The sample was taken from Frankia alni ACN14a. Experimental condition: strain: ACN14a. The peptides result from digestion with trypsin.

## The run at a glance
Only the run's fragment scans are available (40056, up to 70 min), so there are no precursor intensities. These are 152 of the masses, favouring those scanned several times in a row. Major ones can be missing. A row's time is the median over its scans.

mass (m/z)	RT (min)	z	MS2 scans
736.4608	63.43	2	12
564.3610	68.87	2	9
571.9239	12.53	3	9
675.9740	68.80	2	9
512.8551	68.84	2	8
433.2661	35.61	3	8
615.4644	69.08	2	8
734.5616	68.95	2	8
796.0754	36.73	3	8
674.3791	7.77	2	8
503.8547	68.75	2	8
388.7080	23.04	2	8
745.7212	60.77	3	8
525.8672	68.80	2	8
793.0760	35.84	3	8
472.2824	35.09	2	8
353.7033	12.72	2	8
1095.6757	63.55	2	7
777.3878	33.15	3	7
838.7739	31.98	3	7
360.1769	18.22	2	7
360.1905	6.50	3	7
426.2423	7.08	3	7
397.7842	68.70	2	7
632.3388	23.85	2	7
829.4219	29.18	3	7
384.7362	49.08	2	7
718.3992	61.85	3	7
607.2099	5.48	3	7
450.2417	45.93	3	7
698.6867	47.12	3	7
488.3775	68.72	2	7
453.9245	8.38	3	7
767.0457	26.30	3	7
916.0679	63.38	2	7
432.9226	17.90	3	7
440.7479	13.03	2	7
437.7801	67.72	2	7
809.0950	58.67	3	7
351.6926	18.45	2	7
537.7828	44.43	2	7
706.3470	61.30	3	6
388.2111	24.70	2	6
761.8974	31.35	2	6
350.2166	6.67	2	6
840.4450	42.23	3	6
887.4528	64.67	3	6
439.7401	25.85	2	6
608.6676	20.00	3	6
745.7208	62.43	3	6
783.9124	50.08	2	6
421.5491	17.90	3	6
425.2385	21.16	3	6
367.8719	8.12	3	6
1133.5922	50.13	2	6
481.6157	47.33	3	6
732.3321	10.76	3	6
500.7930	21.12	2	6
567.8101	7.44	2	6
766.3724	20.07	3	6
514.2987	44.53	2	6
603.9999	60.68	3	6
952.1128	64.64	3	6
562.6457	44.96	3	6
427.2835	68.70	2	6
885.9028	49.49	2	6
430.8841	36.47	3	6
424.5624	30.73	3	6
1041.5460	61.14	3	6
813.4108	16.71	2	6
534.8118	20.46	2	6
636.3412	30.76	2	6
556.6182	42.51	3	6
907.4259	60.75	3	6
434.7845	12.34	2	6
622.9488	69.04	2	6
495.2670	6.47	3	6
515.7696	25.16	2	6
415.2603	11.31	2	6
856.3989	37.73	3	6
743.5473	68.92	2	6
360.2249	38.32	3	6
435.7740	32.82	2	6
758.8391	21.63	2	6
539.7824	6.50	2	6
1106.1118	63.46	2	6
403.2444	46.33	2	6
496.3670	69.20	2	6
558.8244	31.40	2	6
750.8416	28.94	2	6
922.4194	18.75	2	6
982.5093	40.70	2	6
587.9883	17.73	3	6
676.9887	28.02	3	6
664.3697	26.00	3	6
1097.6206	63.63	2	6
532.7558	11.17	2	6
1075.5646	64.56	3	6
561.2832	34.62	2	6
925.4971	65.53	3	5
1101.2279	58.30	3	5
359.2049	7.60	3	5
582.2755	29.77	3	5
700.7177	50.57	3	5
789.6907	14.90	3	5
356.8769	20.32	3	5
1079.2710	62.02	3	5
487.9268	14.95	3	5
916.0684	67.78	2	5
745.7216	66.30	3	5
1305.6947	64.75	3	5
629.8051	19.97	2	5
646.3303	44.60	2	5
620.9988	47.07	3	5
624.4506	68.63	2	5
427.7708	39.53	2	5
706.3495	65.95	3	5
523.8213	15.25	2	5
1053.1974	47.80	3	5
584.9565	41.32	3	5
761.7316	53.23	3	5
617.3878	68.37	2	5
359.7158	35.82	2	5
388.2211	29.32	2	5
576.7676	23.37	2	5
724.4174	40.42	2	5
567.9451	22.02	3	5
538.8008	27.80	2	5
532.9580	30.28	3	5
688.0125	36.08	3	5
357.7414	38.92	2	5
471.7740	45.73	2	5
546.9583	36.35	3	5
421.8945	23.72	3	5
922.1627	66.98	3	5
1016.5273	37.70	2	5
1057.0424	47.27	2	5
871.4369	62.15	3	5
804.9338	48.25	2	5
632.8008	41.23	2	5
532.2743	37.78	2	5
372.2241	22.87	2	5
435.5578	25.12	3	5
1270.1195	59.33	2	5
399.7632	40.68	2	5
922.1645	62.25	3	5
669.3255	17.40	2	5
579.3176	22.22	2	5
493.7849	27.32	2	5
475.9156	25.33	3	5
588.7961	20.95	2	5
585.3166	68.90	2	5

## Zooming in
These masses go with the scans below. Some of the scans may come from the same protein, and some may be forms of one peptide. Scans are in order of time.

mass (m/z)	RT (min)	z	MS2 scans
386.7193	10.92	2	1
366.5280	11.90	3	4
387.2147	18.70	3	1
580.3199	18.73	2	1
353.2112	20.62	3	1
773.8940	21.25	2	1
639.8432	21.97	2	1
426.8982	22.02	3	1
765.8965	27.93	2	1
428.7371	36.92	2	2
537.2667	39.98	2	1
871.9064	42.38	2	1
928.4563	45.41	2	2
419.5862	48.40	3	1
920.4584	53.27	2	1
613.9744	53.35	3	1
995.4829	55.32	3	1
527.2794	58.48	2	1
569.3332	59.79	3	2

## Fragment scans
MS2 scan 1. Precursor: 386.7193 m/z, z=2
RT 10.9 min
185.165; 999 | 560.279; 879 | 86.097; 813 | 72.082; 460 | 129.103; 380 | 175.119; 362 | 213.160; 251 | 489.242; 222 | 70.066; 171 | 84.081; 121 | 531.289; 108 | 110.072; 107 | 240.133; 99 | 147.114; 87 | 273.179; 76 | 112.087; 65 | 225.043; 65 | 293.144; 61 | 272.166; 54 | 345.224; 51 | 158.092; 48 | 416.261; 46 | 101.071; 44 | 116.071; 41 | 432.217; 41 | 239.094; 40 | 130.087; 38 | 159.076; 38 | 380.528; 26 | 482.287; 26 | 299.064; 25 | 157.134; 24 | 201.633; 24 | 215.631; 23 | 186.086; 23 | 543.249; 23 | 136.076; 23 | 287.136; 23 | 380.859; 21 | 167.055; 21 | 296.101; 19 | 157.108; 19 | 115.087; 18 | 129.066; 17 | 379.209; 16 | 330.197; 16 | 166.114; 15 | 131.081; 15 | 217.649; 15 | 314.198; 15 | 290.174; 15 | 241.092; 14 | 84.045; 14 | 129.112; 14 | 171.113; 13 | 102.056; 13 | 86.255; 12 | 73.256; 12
Top hit: VIAGGAER, probability 0.55
Annotation:
ion	m/z
y1	175.12
y4	432.22
y5	489.24
y6	560.28
b2	213.16
y1-18	157.11
y1-17	158.09
y2-17	287.14
y6-17	543.25
a2	185.17
internal AG-28	101.07
internal AG	129.07
internal AGG	186.09
imm. V	72.08
imm. E-18	84.05
imm. L/I	86.10
imm. E	102.06
imm. R-17	112.09
imm. R	129.11

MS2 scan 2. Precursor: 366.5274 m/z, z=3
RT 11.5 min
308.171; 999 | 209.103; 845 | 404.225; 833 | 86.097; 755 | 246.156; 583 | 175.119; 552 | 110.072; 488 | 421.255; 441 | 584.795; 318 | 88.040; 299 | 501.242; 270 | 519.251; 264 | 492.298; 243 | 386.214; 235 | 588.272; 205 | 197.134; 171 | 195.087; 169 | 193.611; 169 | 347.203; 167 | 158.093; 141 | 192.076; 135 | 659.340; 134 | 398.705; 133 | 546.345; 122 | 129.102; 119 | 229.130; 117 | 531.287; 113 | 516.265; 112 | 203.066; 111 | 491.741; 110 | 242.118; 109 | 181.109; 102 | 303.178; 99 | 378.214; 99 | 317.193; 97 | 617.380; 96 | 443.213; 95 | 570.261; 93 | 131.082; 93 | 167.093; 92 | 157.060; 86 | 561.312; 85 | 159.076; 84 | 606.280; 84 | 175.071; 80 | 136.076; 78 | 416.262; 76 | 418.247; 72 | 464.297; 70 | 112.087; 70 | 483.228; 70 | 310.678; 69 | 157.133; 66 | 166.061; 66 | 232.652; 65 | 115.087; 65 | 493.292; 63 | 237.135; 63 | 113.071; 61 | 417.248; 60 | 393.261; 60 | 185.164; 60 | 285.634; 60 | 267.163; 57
Top hit: AHVLASDGTAR, probability 0.99
Annotation:
ion	m/z
y1	175.12
y2	246.16
y3	347.20
y4	404.23
y5	519.25
y6	606.28
b2	209.10
b3	308.17
b4	421.26
b5	492.30
y1-17	158.09
y2-17	229.13
y4-18	386.21
y4-18^2+	193.61
y5-18	501.24
y6-18	588.27
b6-18	561.31
a2	181.11
a4	393.26
a5	464.30
internal AS-28	131.08
internal AS	159.08
internal SD-28	175.07
internal SD	203.07
internal HV	237.14
imm. L/I	86.10
imm. D	88.04
imm. H	110.07
imm. R-17	112.09

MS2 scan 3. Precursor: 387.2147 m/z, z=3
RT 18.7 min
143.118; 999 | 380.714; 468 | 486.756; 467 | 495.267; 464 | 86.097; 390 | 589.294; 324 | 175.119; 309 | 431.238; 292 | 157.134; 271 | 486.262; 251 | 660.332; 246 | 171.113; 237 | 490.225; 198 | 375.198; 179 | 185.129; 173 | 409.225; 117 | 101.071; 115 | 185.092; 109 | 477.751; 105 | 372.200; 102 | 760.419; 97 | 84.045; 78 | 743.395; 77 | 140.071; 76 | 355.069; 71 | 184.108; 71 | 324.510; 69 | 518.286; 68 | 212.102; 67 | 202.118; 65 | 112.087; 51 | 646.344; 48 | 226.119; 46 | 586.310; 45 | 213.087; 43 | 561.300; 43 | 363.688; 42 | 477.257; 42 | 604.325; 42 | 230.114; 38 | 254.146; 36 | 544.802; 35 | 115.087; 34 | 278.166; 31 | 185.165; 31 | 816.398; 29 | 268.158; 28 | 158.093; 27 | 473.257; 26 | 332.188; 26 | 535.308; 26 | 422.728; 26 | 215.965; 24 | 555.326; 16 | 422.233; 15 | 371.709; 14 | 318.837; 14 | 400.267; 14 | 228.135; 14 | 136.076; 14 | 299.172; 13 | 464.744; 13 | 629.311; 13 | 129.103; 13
Top hit: AVQTPQGFRR, probability 0.99
Annotation:
ion	m/z
y1	175.12
y4	535.31
y4^2+	268.16
y5^2+	332.19
y6	760.42
y6^2+	380.71
y7^2+	431.24
y8^2+	495.27
y9^2+	544.80
b2	171.11
b3	299.17
y1-17	158.09
y4-17	518.29
y5-17	646.34
y6-17	743.40
y6-17^2+	372.20
y7-18^2+	422.23
y7-17^2+	422.73
y8-18^2+	486.26
y8-17^2+	486.76
a2	143.12
internal QT-28	202.12
internal QT-18	212.10
internal PQ	226.12
internal VQ	228.14
internal QT	230.11
internal PQGFR	586.31
imm. Q-17	84.05
imm. Q	101.07
imm. R-17	112.09

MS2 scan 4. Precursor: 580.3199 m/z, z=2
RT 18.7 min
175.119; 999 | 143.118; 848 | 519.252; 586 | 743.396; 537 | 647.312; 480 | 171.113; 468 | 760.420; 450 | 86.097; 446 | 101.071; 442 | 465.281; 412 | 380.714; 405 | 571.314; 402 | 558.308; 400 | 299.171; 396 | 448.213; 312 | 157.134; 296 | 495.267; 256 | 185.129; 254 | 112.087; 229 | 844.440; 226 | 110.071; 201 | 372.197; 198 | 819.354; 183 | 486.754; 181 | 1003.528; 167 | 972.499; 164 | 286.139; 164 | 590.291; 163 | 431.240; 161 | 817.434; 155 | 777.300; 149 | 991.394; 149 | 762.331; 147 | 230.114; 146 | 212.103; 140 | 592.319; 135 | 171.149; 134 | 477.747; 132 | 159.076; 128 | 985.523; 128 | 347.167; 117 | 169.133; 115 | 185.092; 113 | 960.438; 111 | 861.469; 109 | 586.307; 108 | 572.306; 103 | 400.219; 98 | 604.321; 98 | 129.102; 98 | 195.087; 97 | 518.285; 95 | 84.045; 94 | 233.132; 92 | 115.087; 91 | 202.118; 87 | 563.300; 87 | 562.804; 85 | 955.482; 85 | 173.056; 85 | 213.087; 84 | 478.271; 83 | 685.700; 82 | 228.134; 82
Same neutral mass as scan 3, at another charge and at about the same time. Shared peaks include that scan's b2, b3, y1, y6, y6^2+, y7^2+ and y8^2+.
Top hit: AVQTPQGFRR, probability 0.90
Annotation:
ion	m/z
y1	175.12
y6	760.42
y6^2+	380.71
y7	861.47
y7^2+	431.24
y8^2+	495.27
b2	171.11
b3	299.17
b4	400.22
b9	985.52
y4-17	518.29
y6-17	743.40
y6-17^2+	372.20
y7-17	844.44
y8-17	972.50
y8-17^2+	486.75
a2	143.12
prec-18^2+	571.31
internal QT-28	202.12
internal QT-18	212.10
internal VQ	228.13
internal QT	230.11
internal PQGFR	586.31
imm. Q-17	84.05
imm. Q	101.07
imm. R-17	112.09

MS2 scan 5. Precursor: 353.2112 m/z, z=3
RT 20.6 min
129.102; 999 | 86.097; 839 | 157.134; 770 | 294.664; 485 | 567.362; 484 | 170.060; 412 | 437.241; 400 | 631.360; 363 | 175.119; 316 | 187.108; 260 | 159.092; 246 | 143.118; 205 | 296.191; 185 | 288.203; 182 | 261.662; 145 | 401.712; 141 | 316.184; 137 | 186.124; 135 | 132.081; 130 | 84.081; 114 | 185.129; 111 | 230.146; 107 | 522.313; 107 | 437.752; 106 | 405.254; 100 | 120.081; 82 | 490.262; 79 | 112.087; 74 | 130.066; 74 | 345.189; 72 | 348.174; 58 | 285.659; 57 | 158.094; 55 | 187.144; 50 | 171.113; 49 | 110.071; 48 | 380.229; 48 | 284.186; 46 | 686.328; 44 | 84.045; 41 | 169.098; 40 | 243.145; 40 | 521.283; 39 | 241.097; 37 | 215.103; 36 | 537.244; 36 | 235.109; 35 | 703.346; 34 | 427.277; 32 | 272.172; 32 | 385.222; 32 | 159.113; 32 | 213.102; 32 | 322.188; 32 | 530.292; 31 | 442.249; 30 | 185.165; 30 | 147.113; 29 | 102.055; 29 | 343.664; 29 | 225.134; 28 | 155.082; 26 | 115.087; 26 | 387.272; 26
Top hit: ALGGKPM(ox)LVR, probability 0.98
Annotation:
ion	m/z
y1	175.12
y3	387.27
y5	631.36
y5^2+	316.18
y6^2+	380.23
b2	185.13
y1-17	158.09
y5-64	567.36
y5-64^2+	284.19
a2	157.13
internal GGK	243.15
imm. K-17	84.08
imm. L/I	86.10
imm. R-17	112.09

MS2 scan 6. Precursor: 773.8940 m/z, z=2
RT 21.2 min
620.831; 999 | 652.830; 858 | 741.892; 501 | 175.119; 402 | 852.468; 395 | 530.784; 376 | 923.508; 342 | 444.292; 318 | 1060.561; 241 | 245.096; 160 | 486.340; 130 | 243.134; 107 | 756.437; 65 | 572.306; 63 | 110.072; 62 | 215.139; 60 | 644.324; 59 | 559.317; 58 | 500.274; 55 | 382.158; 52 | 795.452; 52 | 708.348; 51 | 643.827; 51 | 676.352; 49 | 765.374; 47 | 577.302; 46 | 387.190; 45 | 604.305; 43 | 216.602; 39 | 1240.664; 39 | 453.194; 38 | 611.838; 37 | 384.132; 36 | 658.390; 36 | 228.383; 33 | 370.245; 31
Top hit: LEPM(ox)HAGHVDGLVR, probability 0.99
Annotation:
ion	m/z
y1	175.12
y4	444.29
y5	559.32
y6	658.39
y7	795.45
y8	852.47
y9	923.51
y10	1060.56
y10^2+	530.78
y11^2+	604.31
y12^2+	652.83
b2	243.13
y3-17	370.25
y11-64^2+	572.31
y12-64^2+	620.83
y12-18^2+	643.83
y12-17^2+	644.32
y13-18^2+	708.35
a2	215.14
prec-64^2+	741.89
prec-17^2+	765.37
internal PM(ox)	245.10
internal PM(ox)H	382.16
internal PM(ox)HA	453.19
imm. H	110.07

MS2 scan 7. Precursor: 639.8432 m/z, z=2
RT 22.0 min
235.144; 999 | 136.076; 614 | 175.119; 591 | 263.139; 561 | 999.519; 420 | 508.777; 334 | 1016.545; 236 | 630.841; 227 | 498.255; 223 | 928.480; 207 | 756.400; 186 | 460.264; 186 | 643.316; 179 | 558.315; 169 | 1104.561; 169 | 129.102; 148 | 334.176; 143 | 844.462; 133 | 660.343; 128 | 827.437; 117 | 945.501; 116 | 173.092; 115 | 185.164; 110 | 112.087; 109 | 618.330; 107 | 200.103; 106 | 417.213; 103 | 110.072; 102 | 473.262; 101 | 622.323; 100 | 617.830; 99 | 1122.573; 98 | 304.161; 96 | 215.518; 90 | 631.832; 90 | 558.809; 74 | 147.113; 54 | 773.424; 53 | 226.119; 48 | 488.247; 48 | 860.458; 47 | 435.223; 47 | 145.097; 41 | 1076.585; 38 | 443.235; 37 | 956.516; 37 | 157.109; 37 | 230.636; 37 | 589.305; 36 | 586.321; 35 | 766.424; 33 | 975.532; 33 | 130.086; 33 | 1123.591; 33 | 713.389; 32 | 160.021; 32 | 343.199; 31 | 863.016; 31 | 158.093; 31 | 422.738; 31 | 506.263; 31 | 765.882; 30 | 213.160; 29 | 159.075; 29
Top hit: YVATAIAERER, probability 0.99
Annotation:
ion	m/z
y1	175.12
y2	304.16
y3	460.26
y4	589.31
y5	660.34
y6	773.42
y7	844.46
y7^2+	422.74
y8	945.50
y8^2+	473.26
y9	1016.55
y9^2+	508.78
y10^2+	558.32
b2	263.14
b3	334.18
b4	435.22
b5	506.26
b9	975.53
b10	1104.56
y1-18	157.11
y1-17	158.09
y3-17	443.24
y5-17	643.32
y6-17	756.40
y7-17	827.44
y8-17	928.48
y9-17	999.52
b4-18	417.21
b5-18	488.25
a2	235.14
prec-18^2+	630.84
internal AT-28	145.10
internal AT	173.09
internal VATA	343.20
imm. R-17	112.09
imm. Y	136.08

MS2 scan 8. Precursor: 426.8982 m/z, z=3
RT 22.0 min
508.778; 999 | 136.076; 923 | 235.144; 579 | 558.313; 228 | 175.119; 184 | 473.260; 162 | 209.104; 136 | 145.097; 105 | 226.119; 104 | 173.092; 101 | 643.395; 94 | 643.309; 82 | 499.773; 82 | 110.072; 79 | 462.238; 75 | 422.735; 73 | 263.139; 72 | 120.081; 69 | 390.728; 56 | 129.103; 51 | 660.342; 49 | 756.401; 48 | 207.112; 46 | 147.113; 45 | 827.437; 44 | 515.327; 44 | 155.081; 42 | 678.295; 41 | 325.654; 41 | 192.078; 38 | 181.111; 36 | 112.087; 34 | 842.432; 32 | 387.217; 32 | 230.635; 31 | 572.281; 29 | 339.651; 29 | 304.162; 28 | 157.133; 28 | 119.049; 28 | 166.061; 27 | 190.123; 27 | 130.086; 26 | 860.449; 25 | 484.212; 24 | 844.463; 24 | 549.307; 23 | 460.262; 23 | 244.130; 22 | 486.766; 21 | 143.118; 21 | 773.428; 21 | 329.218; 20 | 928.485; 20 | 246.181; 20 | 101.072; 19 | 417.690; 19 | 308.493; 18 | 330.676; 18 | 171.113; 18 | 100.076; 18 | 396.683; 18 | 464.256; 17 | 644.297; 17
The same neutral mass as scan 7, at another charge and at about the same time. Recurring here: that scan's y3, y5, y6, y7, y7^2+, y8^2+, y9^2+ and y10^2+.
Top hit: YVATAIAERER, probability 0.99
Annotation:
ion	m/z
y1	175.12
y2	304.16
y3	460.26
y3^2+	230.64
y5	660.34
y5^2+	330.68
y6	773.43
y6^2+	387.22
y7	844.46
y7^2+	422.74
y8^2+	473.26
y9^2+	508.78
y10^2+	558.31
b2	263.14
y4-17	572.28
y6-17	756.40
y7-17	827.44
y8-17	928.49
y8-18^2+	464.26
y9-18^2+	499.77
y10-18^2+	549.31
a2	235.14
internal VA-28	143.12
internal AT-28	145.10
internal AT-18	155.08
internal VA	171.11
internal AT	173.09
internal ATA-18	226.12
internal ATA	244.13
imm. R-17	112.09
imm. Y	136.08

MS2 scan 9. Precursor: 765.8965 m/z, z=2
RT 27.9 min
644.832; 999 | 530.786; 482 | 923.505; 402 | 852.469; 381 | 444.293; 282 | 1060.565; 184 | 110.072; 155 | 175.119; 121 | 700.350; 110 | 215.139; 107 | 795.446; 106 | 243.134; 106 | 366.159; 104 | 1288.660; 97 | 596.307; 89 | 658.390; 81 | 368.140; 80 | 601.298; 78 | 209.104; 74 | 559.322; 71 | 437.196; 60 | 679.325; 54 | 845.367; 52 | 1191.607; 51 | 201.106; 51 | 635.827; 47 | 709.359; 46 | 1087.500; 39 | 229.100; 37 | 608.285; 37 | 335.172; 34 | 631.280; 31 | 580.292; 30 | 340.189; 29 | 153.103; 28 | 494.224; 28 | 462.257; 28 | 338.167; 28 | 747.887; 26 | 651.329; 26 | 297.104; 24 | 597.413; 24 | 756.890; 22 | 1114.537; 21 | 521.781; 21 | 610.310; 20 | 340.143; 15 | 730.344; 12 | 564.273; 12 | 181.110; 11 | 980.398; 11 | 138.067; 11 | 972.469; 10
Relative to scan 6, this peptide measures about 16.00 Da lighter. Shared peaks include scan 6's y4, y5, y6, y7, y8, y9, y10 and y10^2+. Shifted by that mass, divided by the ion's charge: that scan's y11^2+ to 596.31, y12^2+ to 644.83.
Top hit: LEPMHAGHVDGLVR, probability 0.99
Annotation:
ion	m/z
y1	175.12
y4	444.29
y5	559.32
y6	658.39
y7	795.45
y8	852.47
y9	923.51
y9^2+	462.26
y10	1060.57
y10^2+	530.79
y11	1191.61
y11^2+	596.31
y12	1288.66
y12^2+	644.83
y13^2+	709.36
b2	243.13
b3	340.19
b5	608.29
b6	679.33
b9	972.47
b10	1087.50
y10-18^2+	521.78
y12-18^2+	635.83
y13-18^2+	700.35
a2	215.14
a5	580.29
a6	651.33
prec-18^2+	756.89
internal HA-28	181.11
internal PM-28	201.11
internal HA	209.10
internal PM	229.10
internal MHA	340.14
internal PMH	366.16
internal PMHA	437.20
internal PMHAGH	631.28
imm. H	110.07

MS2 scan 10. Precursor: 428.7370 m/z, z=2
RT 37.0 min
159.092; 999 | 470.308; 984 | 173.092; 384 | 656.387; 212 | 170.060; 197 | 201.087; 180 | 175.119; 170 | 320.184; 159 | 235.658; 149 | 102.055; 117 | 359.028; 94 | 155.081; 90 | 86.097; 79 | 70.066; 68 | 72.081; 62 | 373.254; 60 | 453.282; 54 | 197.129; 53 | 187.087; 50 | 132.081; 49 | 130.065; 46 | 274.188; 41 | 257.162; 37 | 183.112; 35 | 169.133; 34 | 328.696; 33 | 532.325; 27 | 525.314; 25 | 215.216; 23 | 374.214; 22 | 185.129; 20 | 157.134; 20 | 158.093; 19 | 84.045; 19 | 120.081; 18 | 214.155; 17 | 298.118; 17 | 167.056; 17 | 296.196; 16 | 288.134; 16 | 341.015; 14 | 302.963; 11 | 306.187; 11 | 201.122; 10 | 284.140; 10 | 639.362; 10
Top hit: AEWPVVR, probability 0.99
Annotation:
ion	m/z
y1	175.12
y2	274.19
y3	373.25
y4	470.31
y4^2+	235.66
y5	656.39
y5^2+	328.70
b2	201.09
y1-17	158.09
y2-17	257.16
y4-17	453.28
y5-17	639.36
y5-17^2+	320.18
a2	173.09
internal PV-28	169.13
internal PV	197.13
internal WP	284.14
internal PVV	296.20
imm. P	70.07
imm. V	72.08
imm. E-18	84.05
imm. E	102.06
imm. W	159.09

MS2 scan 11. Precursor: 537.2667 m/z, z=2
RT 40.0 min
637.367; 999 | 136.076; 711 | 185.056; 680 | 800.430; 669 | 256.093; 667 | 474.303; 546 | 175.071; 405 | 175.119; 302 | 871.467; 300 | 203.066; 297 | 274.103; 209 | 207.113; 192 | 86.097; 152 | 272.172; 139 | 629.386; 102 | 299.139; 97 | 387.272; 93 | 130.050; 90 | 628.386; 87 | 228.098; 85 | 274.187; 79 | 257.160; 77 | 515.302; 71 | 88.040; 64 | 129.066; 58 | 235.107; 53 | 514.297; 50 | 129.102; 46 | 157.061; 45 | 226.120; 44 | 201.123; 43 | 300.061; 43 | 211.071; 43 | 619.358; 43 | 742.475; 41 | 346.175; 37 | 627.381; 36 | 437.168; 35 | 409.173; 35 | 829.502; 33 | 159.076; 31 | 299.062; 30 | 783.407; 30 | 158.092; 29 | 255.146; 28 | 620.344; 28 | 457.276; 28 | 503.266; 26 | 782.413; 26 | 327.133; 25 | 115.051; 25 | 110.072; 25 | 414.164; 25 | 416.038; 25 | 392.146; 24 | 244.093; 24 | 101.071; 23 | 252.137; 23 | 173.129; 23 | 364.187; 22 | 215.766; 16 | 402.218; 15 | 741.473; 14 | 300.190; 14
Top hit: DSAYYSIVR, probability 0.99
Annotation:
ion	m/z
y1	175.12
y2	274.19
y3	387.27
y4	474.30
y5	637.37
y6	800.43
y7	871.47
b2	203.07
b3	274.10
b4	437.17
y1-17	158.09
y2-17	257.16
y4-17	457.28
y5-18	619.36
y5-17	620.34
y6-18	782.41
y6-17	783.41
b2-18	185.06
b3-18	256.09
a1	88.04
a2	175.07
a4	409.17
internal SA	159.08
internal SI-28	173.13
internal SI	201.12
internal AY-28	207.11
internal AY	235.11
internal YY-28	299.14
internal SIV	300.19
internal YY	327.13
internal YSI-18	346.18
internal YSI	364.19
internal YYS	414.16
imm. L/I	86.10
imm. Y	136.08

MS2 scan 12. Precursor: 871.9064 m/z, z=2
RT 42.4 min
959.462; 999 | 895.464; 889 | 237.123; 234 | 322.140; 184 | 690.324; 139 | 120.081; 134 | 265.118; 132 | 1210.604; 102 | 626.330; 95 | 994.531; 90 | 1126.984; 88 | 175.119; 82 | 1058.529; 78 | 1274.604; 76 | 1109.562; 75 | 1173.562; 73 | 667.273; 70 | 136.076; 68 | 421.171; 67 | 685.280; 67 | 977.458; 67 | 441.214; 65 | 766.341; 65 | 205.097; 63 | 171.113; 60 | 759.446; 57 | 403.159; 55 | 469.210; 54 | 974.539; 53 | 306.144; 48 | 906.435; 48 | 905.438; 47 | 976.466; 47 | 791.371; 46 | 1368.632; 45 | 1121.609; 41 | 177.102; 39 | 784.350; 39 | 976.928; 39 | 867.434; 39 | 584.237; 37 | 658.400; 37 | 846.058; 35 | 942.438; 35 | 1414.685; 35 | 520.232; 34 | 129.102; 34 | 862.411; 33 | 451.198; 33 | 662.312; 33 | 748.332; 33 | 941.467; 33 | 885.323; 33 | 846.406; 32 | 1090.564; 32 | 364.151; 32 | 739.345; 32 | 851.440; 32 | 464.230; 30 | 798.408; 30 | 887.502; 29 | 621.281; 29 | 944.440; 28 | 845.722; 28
Top hit: TYGFTDVPATPEAM(ox)AR, probability 0.99
Annotation:
ion	m/z
y1	175.12
y4	464.23
y6	690.32
y7	791.37
y8	862.41
y9	959.46
y10	1058.53
y11	1173.56
y12	1274.60
b2	265.12
b3	322.14
b4	469.21
b6	685.28
b7	784.35
y6-64	626.33
y8-64	798.41
y9-64	895.46
y9-17	942.44
y10-64	994.53
y11-64	1109.56
y12-64	1210.60
b4-18	451.20
b6-18	667.27
b7-18	766.34
a2	237.12
a4	441.21
internal GF-28	177.10
internal GF	205.10
internal GFT	306.14
internal FTD	364.15
internal GFTD	421.17
imm. F	120.08
imm. Y	136.08

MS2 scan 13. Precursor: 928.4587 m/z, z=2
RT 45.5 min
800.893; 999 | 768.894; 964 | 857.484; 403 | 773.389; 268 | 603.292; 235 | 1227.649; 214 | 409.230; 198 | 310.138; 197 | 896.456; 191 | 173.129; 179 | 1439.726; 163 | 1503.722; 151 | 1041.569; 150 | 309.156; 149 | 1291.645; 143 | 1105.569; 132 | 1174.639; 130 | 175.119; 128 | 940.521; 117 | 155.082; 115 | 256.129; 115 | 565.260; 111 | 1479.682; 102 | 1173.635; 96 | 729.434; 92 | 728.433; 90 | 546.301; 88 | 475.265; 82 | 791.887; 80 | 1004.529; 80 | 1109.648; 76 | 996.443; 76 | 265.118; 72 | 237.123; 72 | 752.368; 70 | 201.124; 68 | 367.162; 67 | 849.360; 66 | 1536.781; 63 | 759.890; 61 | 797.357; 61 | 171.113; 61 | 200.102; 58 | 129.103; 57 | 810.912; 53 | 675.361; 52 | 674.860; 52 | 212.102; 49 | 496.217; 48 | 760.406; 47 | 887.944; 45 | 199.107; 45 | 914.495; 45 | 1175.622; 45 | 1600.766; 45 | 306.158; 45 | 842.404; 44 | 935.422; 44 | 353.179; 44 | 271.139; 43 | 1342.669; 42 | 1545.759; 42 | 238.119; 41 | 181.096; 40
Top hit: PGTPPDWTM(ox)PTLAGGSVR, probability 0.99
Annotation:
ion	m/z
y1	175.12
y5	475.27
y6	546.30
y9	857.48
y10	1004.53
y11	1105.57
y12	1291.65
y14	1503.72
y14^2+	752.37
y15	1600.77
y15^2+	800.89
b2	155.08
b3	256.13
b4	353.18
b6	565.26
y10-64	940.52
y11-64	1041.57
y12-64	1227.65
y13-64	1342.67
y14-64	1439.73
y15-64	1536.78
y15-64^2+	768.89
y15-18^2+	791.89
y16-18^2+	842.40
b3-18	238.12
b9-64	935.42
prec-64^2+	896.46
internal PPD	310.14
internal PPDW	496.22

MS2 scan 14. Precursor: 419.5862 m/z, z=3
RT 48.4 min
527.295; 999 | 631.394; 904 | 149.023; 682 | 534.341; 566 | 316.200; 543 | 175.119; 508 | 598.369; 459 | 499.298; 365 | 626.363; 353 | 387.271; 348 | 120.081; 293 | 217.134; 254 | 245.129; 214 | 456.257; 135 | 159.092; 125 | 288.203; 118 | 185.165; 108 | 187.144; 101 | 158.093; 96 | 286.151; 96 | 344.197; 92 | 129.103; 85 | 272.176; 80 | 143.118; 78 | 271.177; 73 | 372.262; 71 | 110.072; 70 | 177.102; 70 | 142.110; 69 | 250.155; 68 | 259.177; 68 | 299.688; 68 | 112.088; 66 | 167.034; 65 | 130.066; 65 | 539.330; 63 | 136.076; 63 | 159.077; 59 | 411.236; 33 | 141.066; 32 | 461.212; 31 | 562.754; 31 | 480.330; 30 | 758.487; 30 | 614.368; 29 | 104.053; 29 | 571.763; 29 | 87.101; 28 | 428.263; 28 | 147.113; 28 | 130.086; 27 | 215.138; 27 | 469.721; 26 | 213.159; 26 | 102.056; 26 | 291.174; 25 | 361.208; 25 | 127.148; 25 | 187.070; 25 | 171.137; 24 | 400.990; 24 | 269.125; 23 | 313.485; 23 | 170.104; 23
Top hit: ERGLAVPFVLR, probability 0.99
Annotation:
ion	m/z
y1	175.12
y2	288.20
y3	387.27
y4	534.34
y5	631.39
y5^2+	316.20
b2	286.15
b4	456.26
b5	527.30
b6	626.36
y1-17	158.09
y2-17	271.18
y5-17	614.37
b2-17	269.13
a1	102.06
a4	428.26
a5	499.30
a6	598.37
internal VL-28	185.17
internal VL	213.16
internal PF-28	217.13
internal PF	245.13
internal VPF	344.20
imm. R-17	112.09
imm. F	120.08

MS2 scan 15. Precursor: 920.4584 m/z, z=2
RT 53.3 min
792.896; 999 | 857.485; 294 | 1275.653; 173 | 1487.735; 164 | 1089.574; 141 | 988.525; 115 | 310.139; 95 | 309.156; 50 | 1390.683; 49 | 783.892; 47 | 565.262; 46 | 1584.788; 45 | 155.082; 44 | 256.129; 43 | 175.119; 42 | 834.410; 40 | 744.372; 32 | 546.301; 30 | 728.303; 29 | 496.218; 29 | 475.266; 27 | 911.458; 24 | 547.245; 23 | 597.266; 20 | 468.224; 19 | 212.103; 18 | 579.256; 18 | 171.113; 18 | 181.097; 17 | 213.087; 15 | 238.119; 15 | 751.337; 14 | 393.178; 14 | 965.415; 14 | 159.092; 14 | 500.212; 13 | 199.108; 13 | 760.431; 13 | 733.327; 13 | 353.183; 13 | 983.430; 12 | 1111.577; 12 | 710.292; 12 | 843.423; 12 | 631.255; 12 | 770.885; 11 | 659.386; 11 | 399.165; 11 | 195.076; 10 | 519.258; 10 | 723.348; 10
Against scan 13, this peptide measures about 16.00 Da lighter. Recurring here: scan 13's b2, b3, b4, b6, y1, y5, y6 and y9. Moved by the same mass, divided by the ion's charge: that scan's y10 to 988.53, y11 to 1089.57, y12 to 1275.65, y14 to 1487.74, y14^2+ to 744.37.
Top hit: PGTPPDWTMPTLAGGSVR, probability 0.99
Annotation:
ion	m/z
y1	175.12
y5	475.27
y6	546.30
y7	659.39
y8	760.43
y9	857.49
y10	988.53
y11	1089.57
y12	1275.65
y13	1390.68
y14	1487.74
y14^2+	744.37
y15	1584.79
y15^2+	792.90
y16^2+	843.42
b2	155.08
b3	256.13
b4	353.18
b6	565.26
b7	751.34
b9	983.43
y15-18^2+	783.89
y16-18^2+	834.41
b3-18	238.12
b7-18	733.33
b9-18	965.42
a7	723.35
prec-18^2+	911.46
internal TP-28	171.11
internal TP-18	181.10
internal TP	199.11
internal PD	213.09
internal PPD	310.14
internal PDW	399.17
internal PPDW	496.22
internal PDWT	500.21
internal PPDWT	597.27
internal PDWTM	631.26
internal PPDWTM	728.30
imm. W	159.09

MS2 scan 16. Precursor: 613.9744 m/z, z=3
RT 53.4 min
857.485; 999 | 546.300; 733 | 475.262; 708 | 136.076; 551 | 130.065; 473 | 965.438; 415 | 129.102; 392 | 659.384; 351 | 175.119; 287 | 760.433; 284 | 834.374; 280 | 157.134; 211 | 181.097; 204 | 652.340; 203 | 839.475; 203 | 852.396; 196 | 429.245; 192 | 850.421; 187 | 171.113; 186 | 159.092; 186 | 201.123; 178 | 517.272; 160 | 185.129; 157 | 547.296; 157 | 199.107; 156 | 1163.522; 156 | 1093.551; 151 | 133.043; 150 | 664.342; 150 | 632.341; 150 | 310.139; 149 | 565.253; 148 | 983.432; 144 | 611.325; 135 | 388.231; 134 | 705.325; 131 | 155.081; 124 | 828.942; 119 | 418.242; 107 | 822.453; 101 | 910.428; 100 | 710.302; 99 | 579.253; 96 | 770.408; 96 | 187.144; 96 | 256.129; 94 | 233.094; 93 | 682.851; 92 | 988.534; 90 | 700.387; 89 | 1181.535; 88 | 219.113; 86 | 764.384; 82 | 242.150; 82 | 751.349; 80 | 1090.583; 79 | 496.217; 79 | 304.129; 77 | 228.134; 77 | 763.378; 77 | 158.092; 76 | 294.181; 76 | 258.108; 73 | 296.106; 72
Same neutral mass as scan 15, at another charge and at about the same time. The peaks in common include scan 15's b9, y1, y5, y6, y7, y8, y9 and y10.
Top hit: PGTPPDWTMPTLAGGSVR, probability 0.99
Annotation:
ion	m/z
y1	175.12
y4	418.24
y5	475.26
y6	546.30
y7	659.38
y8	760.43
y9	857.49
y9^2+	429.25
y10	988.53
b2	155.08
b3	256.13
b7	751.35
b8	852.40
b9	983.43
b11	1181.54
y1-17	158.09
y9-18	839.48
b8-18	834.37
b11-18	1163.52
a3	228.13
internal LA-28	157.13
internal TP-28	171.11
internal TP-18	181.10
internal LA	185.13
internal TP	199.11
internal TM	233.09
internal LAG	242.15
internal PPD	310.14
internal PPDW	496.22
imm. W	159.09

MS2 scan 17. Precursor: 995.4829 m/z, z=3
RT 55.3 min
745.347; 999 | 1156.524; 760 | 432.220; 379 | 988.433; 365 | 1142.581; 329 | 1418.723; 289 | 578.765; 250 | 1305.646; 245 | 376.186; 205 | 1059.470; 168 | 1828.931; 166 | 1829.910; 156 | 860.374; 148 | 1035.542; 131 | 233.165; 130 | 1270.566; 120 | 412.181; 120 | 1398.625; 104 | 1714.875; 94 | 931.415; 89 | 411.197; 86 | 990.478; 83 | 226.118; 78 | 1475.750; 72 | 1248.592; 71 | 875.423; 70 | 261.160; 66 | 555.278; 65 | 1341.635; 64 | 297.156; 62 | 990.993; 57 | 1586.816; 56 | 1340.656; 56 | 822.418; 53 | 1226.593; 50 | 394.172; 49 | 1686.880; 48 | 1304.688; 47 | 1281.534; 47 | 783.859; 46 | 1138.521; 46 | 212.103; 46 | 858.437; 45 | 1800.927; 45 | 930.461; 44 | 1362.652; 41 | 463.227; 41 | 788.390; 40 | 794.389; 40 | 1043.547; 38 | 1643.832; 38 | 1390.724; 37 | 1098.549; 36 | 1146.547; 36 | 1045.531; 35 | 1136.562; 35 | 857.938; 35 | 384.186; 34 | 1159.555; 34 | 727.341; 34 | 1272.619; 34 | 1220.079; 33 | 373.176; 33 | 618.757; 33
Top hit: FLDLGFWRPATNPAGANPAGADPTDGAER, probability 0.99
Annotation:
ion	m/z
y4	432.22
y7	745.35
y7^2+	373.18
y8	860.37
y9	931.42
y10	988.43
y11	1059.47
y12	1156.52
y12^2+	578.77
y13	1270.57
y15	1398.63
y17^2+	783.86
y23^2+	1146.55
y24^2+	1220.08
y25^2+	1248.59
y27^2+	1362.65
b2	261.16
b3	376.19
b8	1035.54
b11	1304.69
b12	1418.72
b14	1586.82
b15	1643.83
b15^2+	822.42
b16	1714.88
b16^2+	857.94
b17	1828.93
y7-18	727.34
y12-18	1138.52
a2	233.17
a12	1390.72
a16	1686.88
a17	1800.93
internal NP	212.10
internal PAG	226.12
internal PAGA	297.16
internal PATN	384.19
internal PAGAN	411.20
internal PAGAD	412.18
b16^2+ isotope	858.44
Likely interfering peptide: SISDLGIYPAVSPLDSNSR (2+, m/z 996.00): y4 463.23, y7 788.39, y8 875.42, y10 1045.53, y11 1142.58, y12 1305.65, y14 1475.75

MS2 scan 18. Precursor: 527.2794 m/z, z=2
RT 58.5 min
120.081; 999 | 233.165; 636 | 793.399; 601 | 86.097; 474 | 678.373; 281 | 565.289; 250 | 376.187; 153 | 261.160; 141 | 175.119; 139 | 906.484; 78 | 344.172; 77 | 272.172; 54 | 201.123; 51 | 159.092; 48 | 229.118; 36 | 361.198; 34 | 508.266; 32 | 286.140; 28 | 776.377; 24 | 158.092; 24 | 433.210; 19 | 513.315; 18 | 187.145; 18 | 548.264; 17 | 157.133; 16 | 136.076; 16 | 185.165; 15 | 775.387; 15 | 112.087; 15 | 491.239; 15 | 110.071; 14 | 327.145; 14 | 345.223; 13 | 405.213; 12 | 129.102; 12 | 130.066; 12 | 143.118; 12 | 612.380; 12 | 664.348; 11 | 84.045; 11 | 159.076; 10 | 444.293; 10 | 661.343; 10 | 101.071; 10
Top hit: FLDLGFWR, probability 0.99
Annotation:
ion	m/z
y1	175.12
y2	361.20
y3	508.27
y4	565.29
y5	678.37
y6	793.40
y7	906.48
b2	261.16
b3	376.19
y1-17	158.09
y2-17	344.17
y3-17	491.24
y4-17	548.26
y5-17	661.34
y6-18	775.39
y6-17	776.38
a2	233.17
internal LD-28	201.12
internal LD	229.12
internal DLG	286.14
internal DLGF	433.21
imm. L/I	86.10
imm. R-17	112.09
imm. F	120.08
imm. W	159.09

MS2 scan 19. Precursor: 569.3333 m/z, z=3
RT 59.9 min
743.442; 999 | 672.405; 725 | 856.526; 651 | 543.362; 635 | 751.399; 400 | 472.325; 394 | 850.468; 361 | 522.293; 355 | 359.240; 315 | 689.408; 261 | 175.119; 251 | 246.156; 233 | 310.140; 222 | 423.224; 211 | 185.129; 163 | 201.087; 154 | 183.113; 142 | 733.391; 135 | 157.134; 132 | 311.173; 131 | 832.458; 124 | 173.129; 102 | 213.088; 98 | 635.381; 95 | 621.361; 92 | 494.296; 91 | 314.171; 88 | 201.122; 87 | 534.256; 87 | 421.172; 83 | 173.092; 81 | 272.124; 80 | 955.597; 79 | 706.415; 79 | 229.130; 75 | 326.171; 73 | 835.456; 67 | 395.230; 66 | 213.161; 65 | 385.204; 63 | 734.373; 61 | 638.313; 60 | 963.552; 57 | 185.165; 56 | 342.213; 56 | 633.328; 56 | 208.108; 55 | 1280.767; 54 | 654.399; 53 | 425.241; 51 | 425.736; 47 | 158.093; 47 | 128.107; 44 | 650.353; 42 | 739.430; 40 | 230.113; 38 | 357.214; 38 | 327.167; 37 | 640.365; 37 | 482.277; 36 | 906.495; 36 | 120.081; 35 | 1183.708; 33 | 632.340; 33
Top hit: VTQPPDLVLAEALLAR, probability 0.99
Annotation:
ion	m/z
y1	175.12
y2	246.16
y3	359.24
y4	472.33
y5	543.36
y6	672.41
y7	743.44
y8	856.53
y9	955.60
y11	1183.71
y12	1280.77
y13^2+	689.41
b2	201.12
b6	638.31
b7	751.40
b8	850.47
b9	963.55
y1-17	158.09
y2-17	229.13
y3-17	342.21
y6-18	654.40
b2-18	183.11
b3-18	311.17
b7-18	733.39
b7-17	734.37
b8-18	832.46
a2	173.13
internal LA-28	157.13
internal AE-28	173.09
internal LA	185.13
internal LV-28	185.17
internal AE	201.09
internal PD	213.09
internal LV	213.16
internal TQ	230.11
internal AEA	272.12
internal PPD	310.14
internal LAE	314.17
internal PDL	326.17
internal TQP	327.17
internal PPDL	423.22
internal PDLV	425.24
internal PPDLV	522.29
internal PPDLVL	635.38

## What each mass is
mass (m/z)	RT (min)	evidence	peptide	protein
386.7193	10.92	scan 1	VIAGGAER (uncertain)	ispD, if the peptide is right
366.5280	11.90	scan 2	AHVLASDGTAR	Acetyltransferase (Q0RHL4)
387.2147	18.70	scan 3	AVQTPQGFRR	ispD
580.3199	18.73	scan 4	AVQTPQGFRR	ispD
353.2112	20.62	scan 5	ALGGKPM(ox)LVR	ispD
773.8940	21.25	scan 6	LEPM(ox)HAGHVDGLVR	Acetyltransferase (Q0RHL4)
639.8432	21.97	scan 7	YVATAIAERER	Acetyltransferase (Q0RHL4)
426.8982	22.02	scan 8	YVATAIAERER	Acetyltransferase (Q0RHL4)
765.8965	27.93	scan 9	LEPMHAGHVDGLVR	Acetyltransferase (Q0RHL4)
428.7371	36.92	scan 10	AEWPVVR	Acetyltransferase (Q0RHL4)
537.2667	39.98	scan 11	DSAYYSIVR	Acetyltransferase (Q0RHL4)
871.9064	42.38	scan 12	TYGFTDVPATPEAM(ox)AR	Acetyltransferase (Q0RHL4)
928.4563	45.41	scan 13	PGTPPDWTM(ox)PTLAGGSVR	Acetyltransferase (Q0RHL4)
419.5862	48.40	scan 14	ERGLAVPFVLR	Acetyltransferase (Q0RHL4)
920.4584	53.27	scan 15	PGTPPDWTMPTLAGGSVR	Acetyltransferase (Q0RHL4)
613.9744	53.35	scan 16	PGTPPDWTMPTLAGGSVR	Acetyltransferase (Q0RHL4)
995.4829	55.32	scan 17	FLDLGFWRPATNPAGANPAGADPTDGAER	Acetyltransferase (Q0RHL4)
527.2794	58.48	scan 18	FLDLGFWR	Acetyltransferase (Q0RHL4)
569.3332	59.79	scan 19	VTQPPDLVLAEALLAR	ispD

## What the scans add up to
- Scans 2, 6, 7, 8, 9, 10, 11, 12, 13, 14, 15, 16, 17 and 18: 10 peptides of Acetyltransferase (FRAAL4370, Q0RHL4). These scans cover residues 2-33, 41-76, 124-152 and 278-304 of its 314 residues.
- Scans 3, 4, 5 and 19: 3 peptides of 2-C-methyl-D-erythritol 4-phosphate cytidylyltransferase (ispD, Q0RBN7). These scans cover residues 20-29, 149-158 and 198-213 of its 247 residues. Scan 1 may belong here too.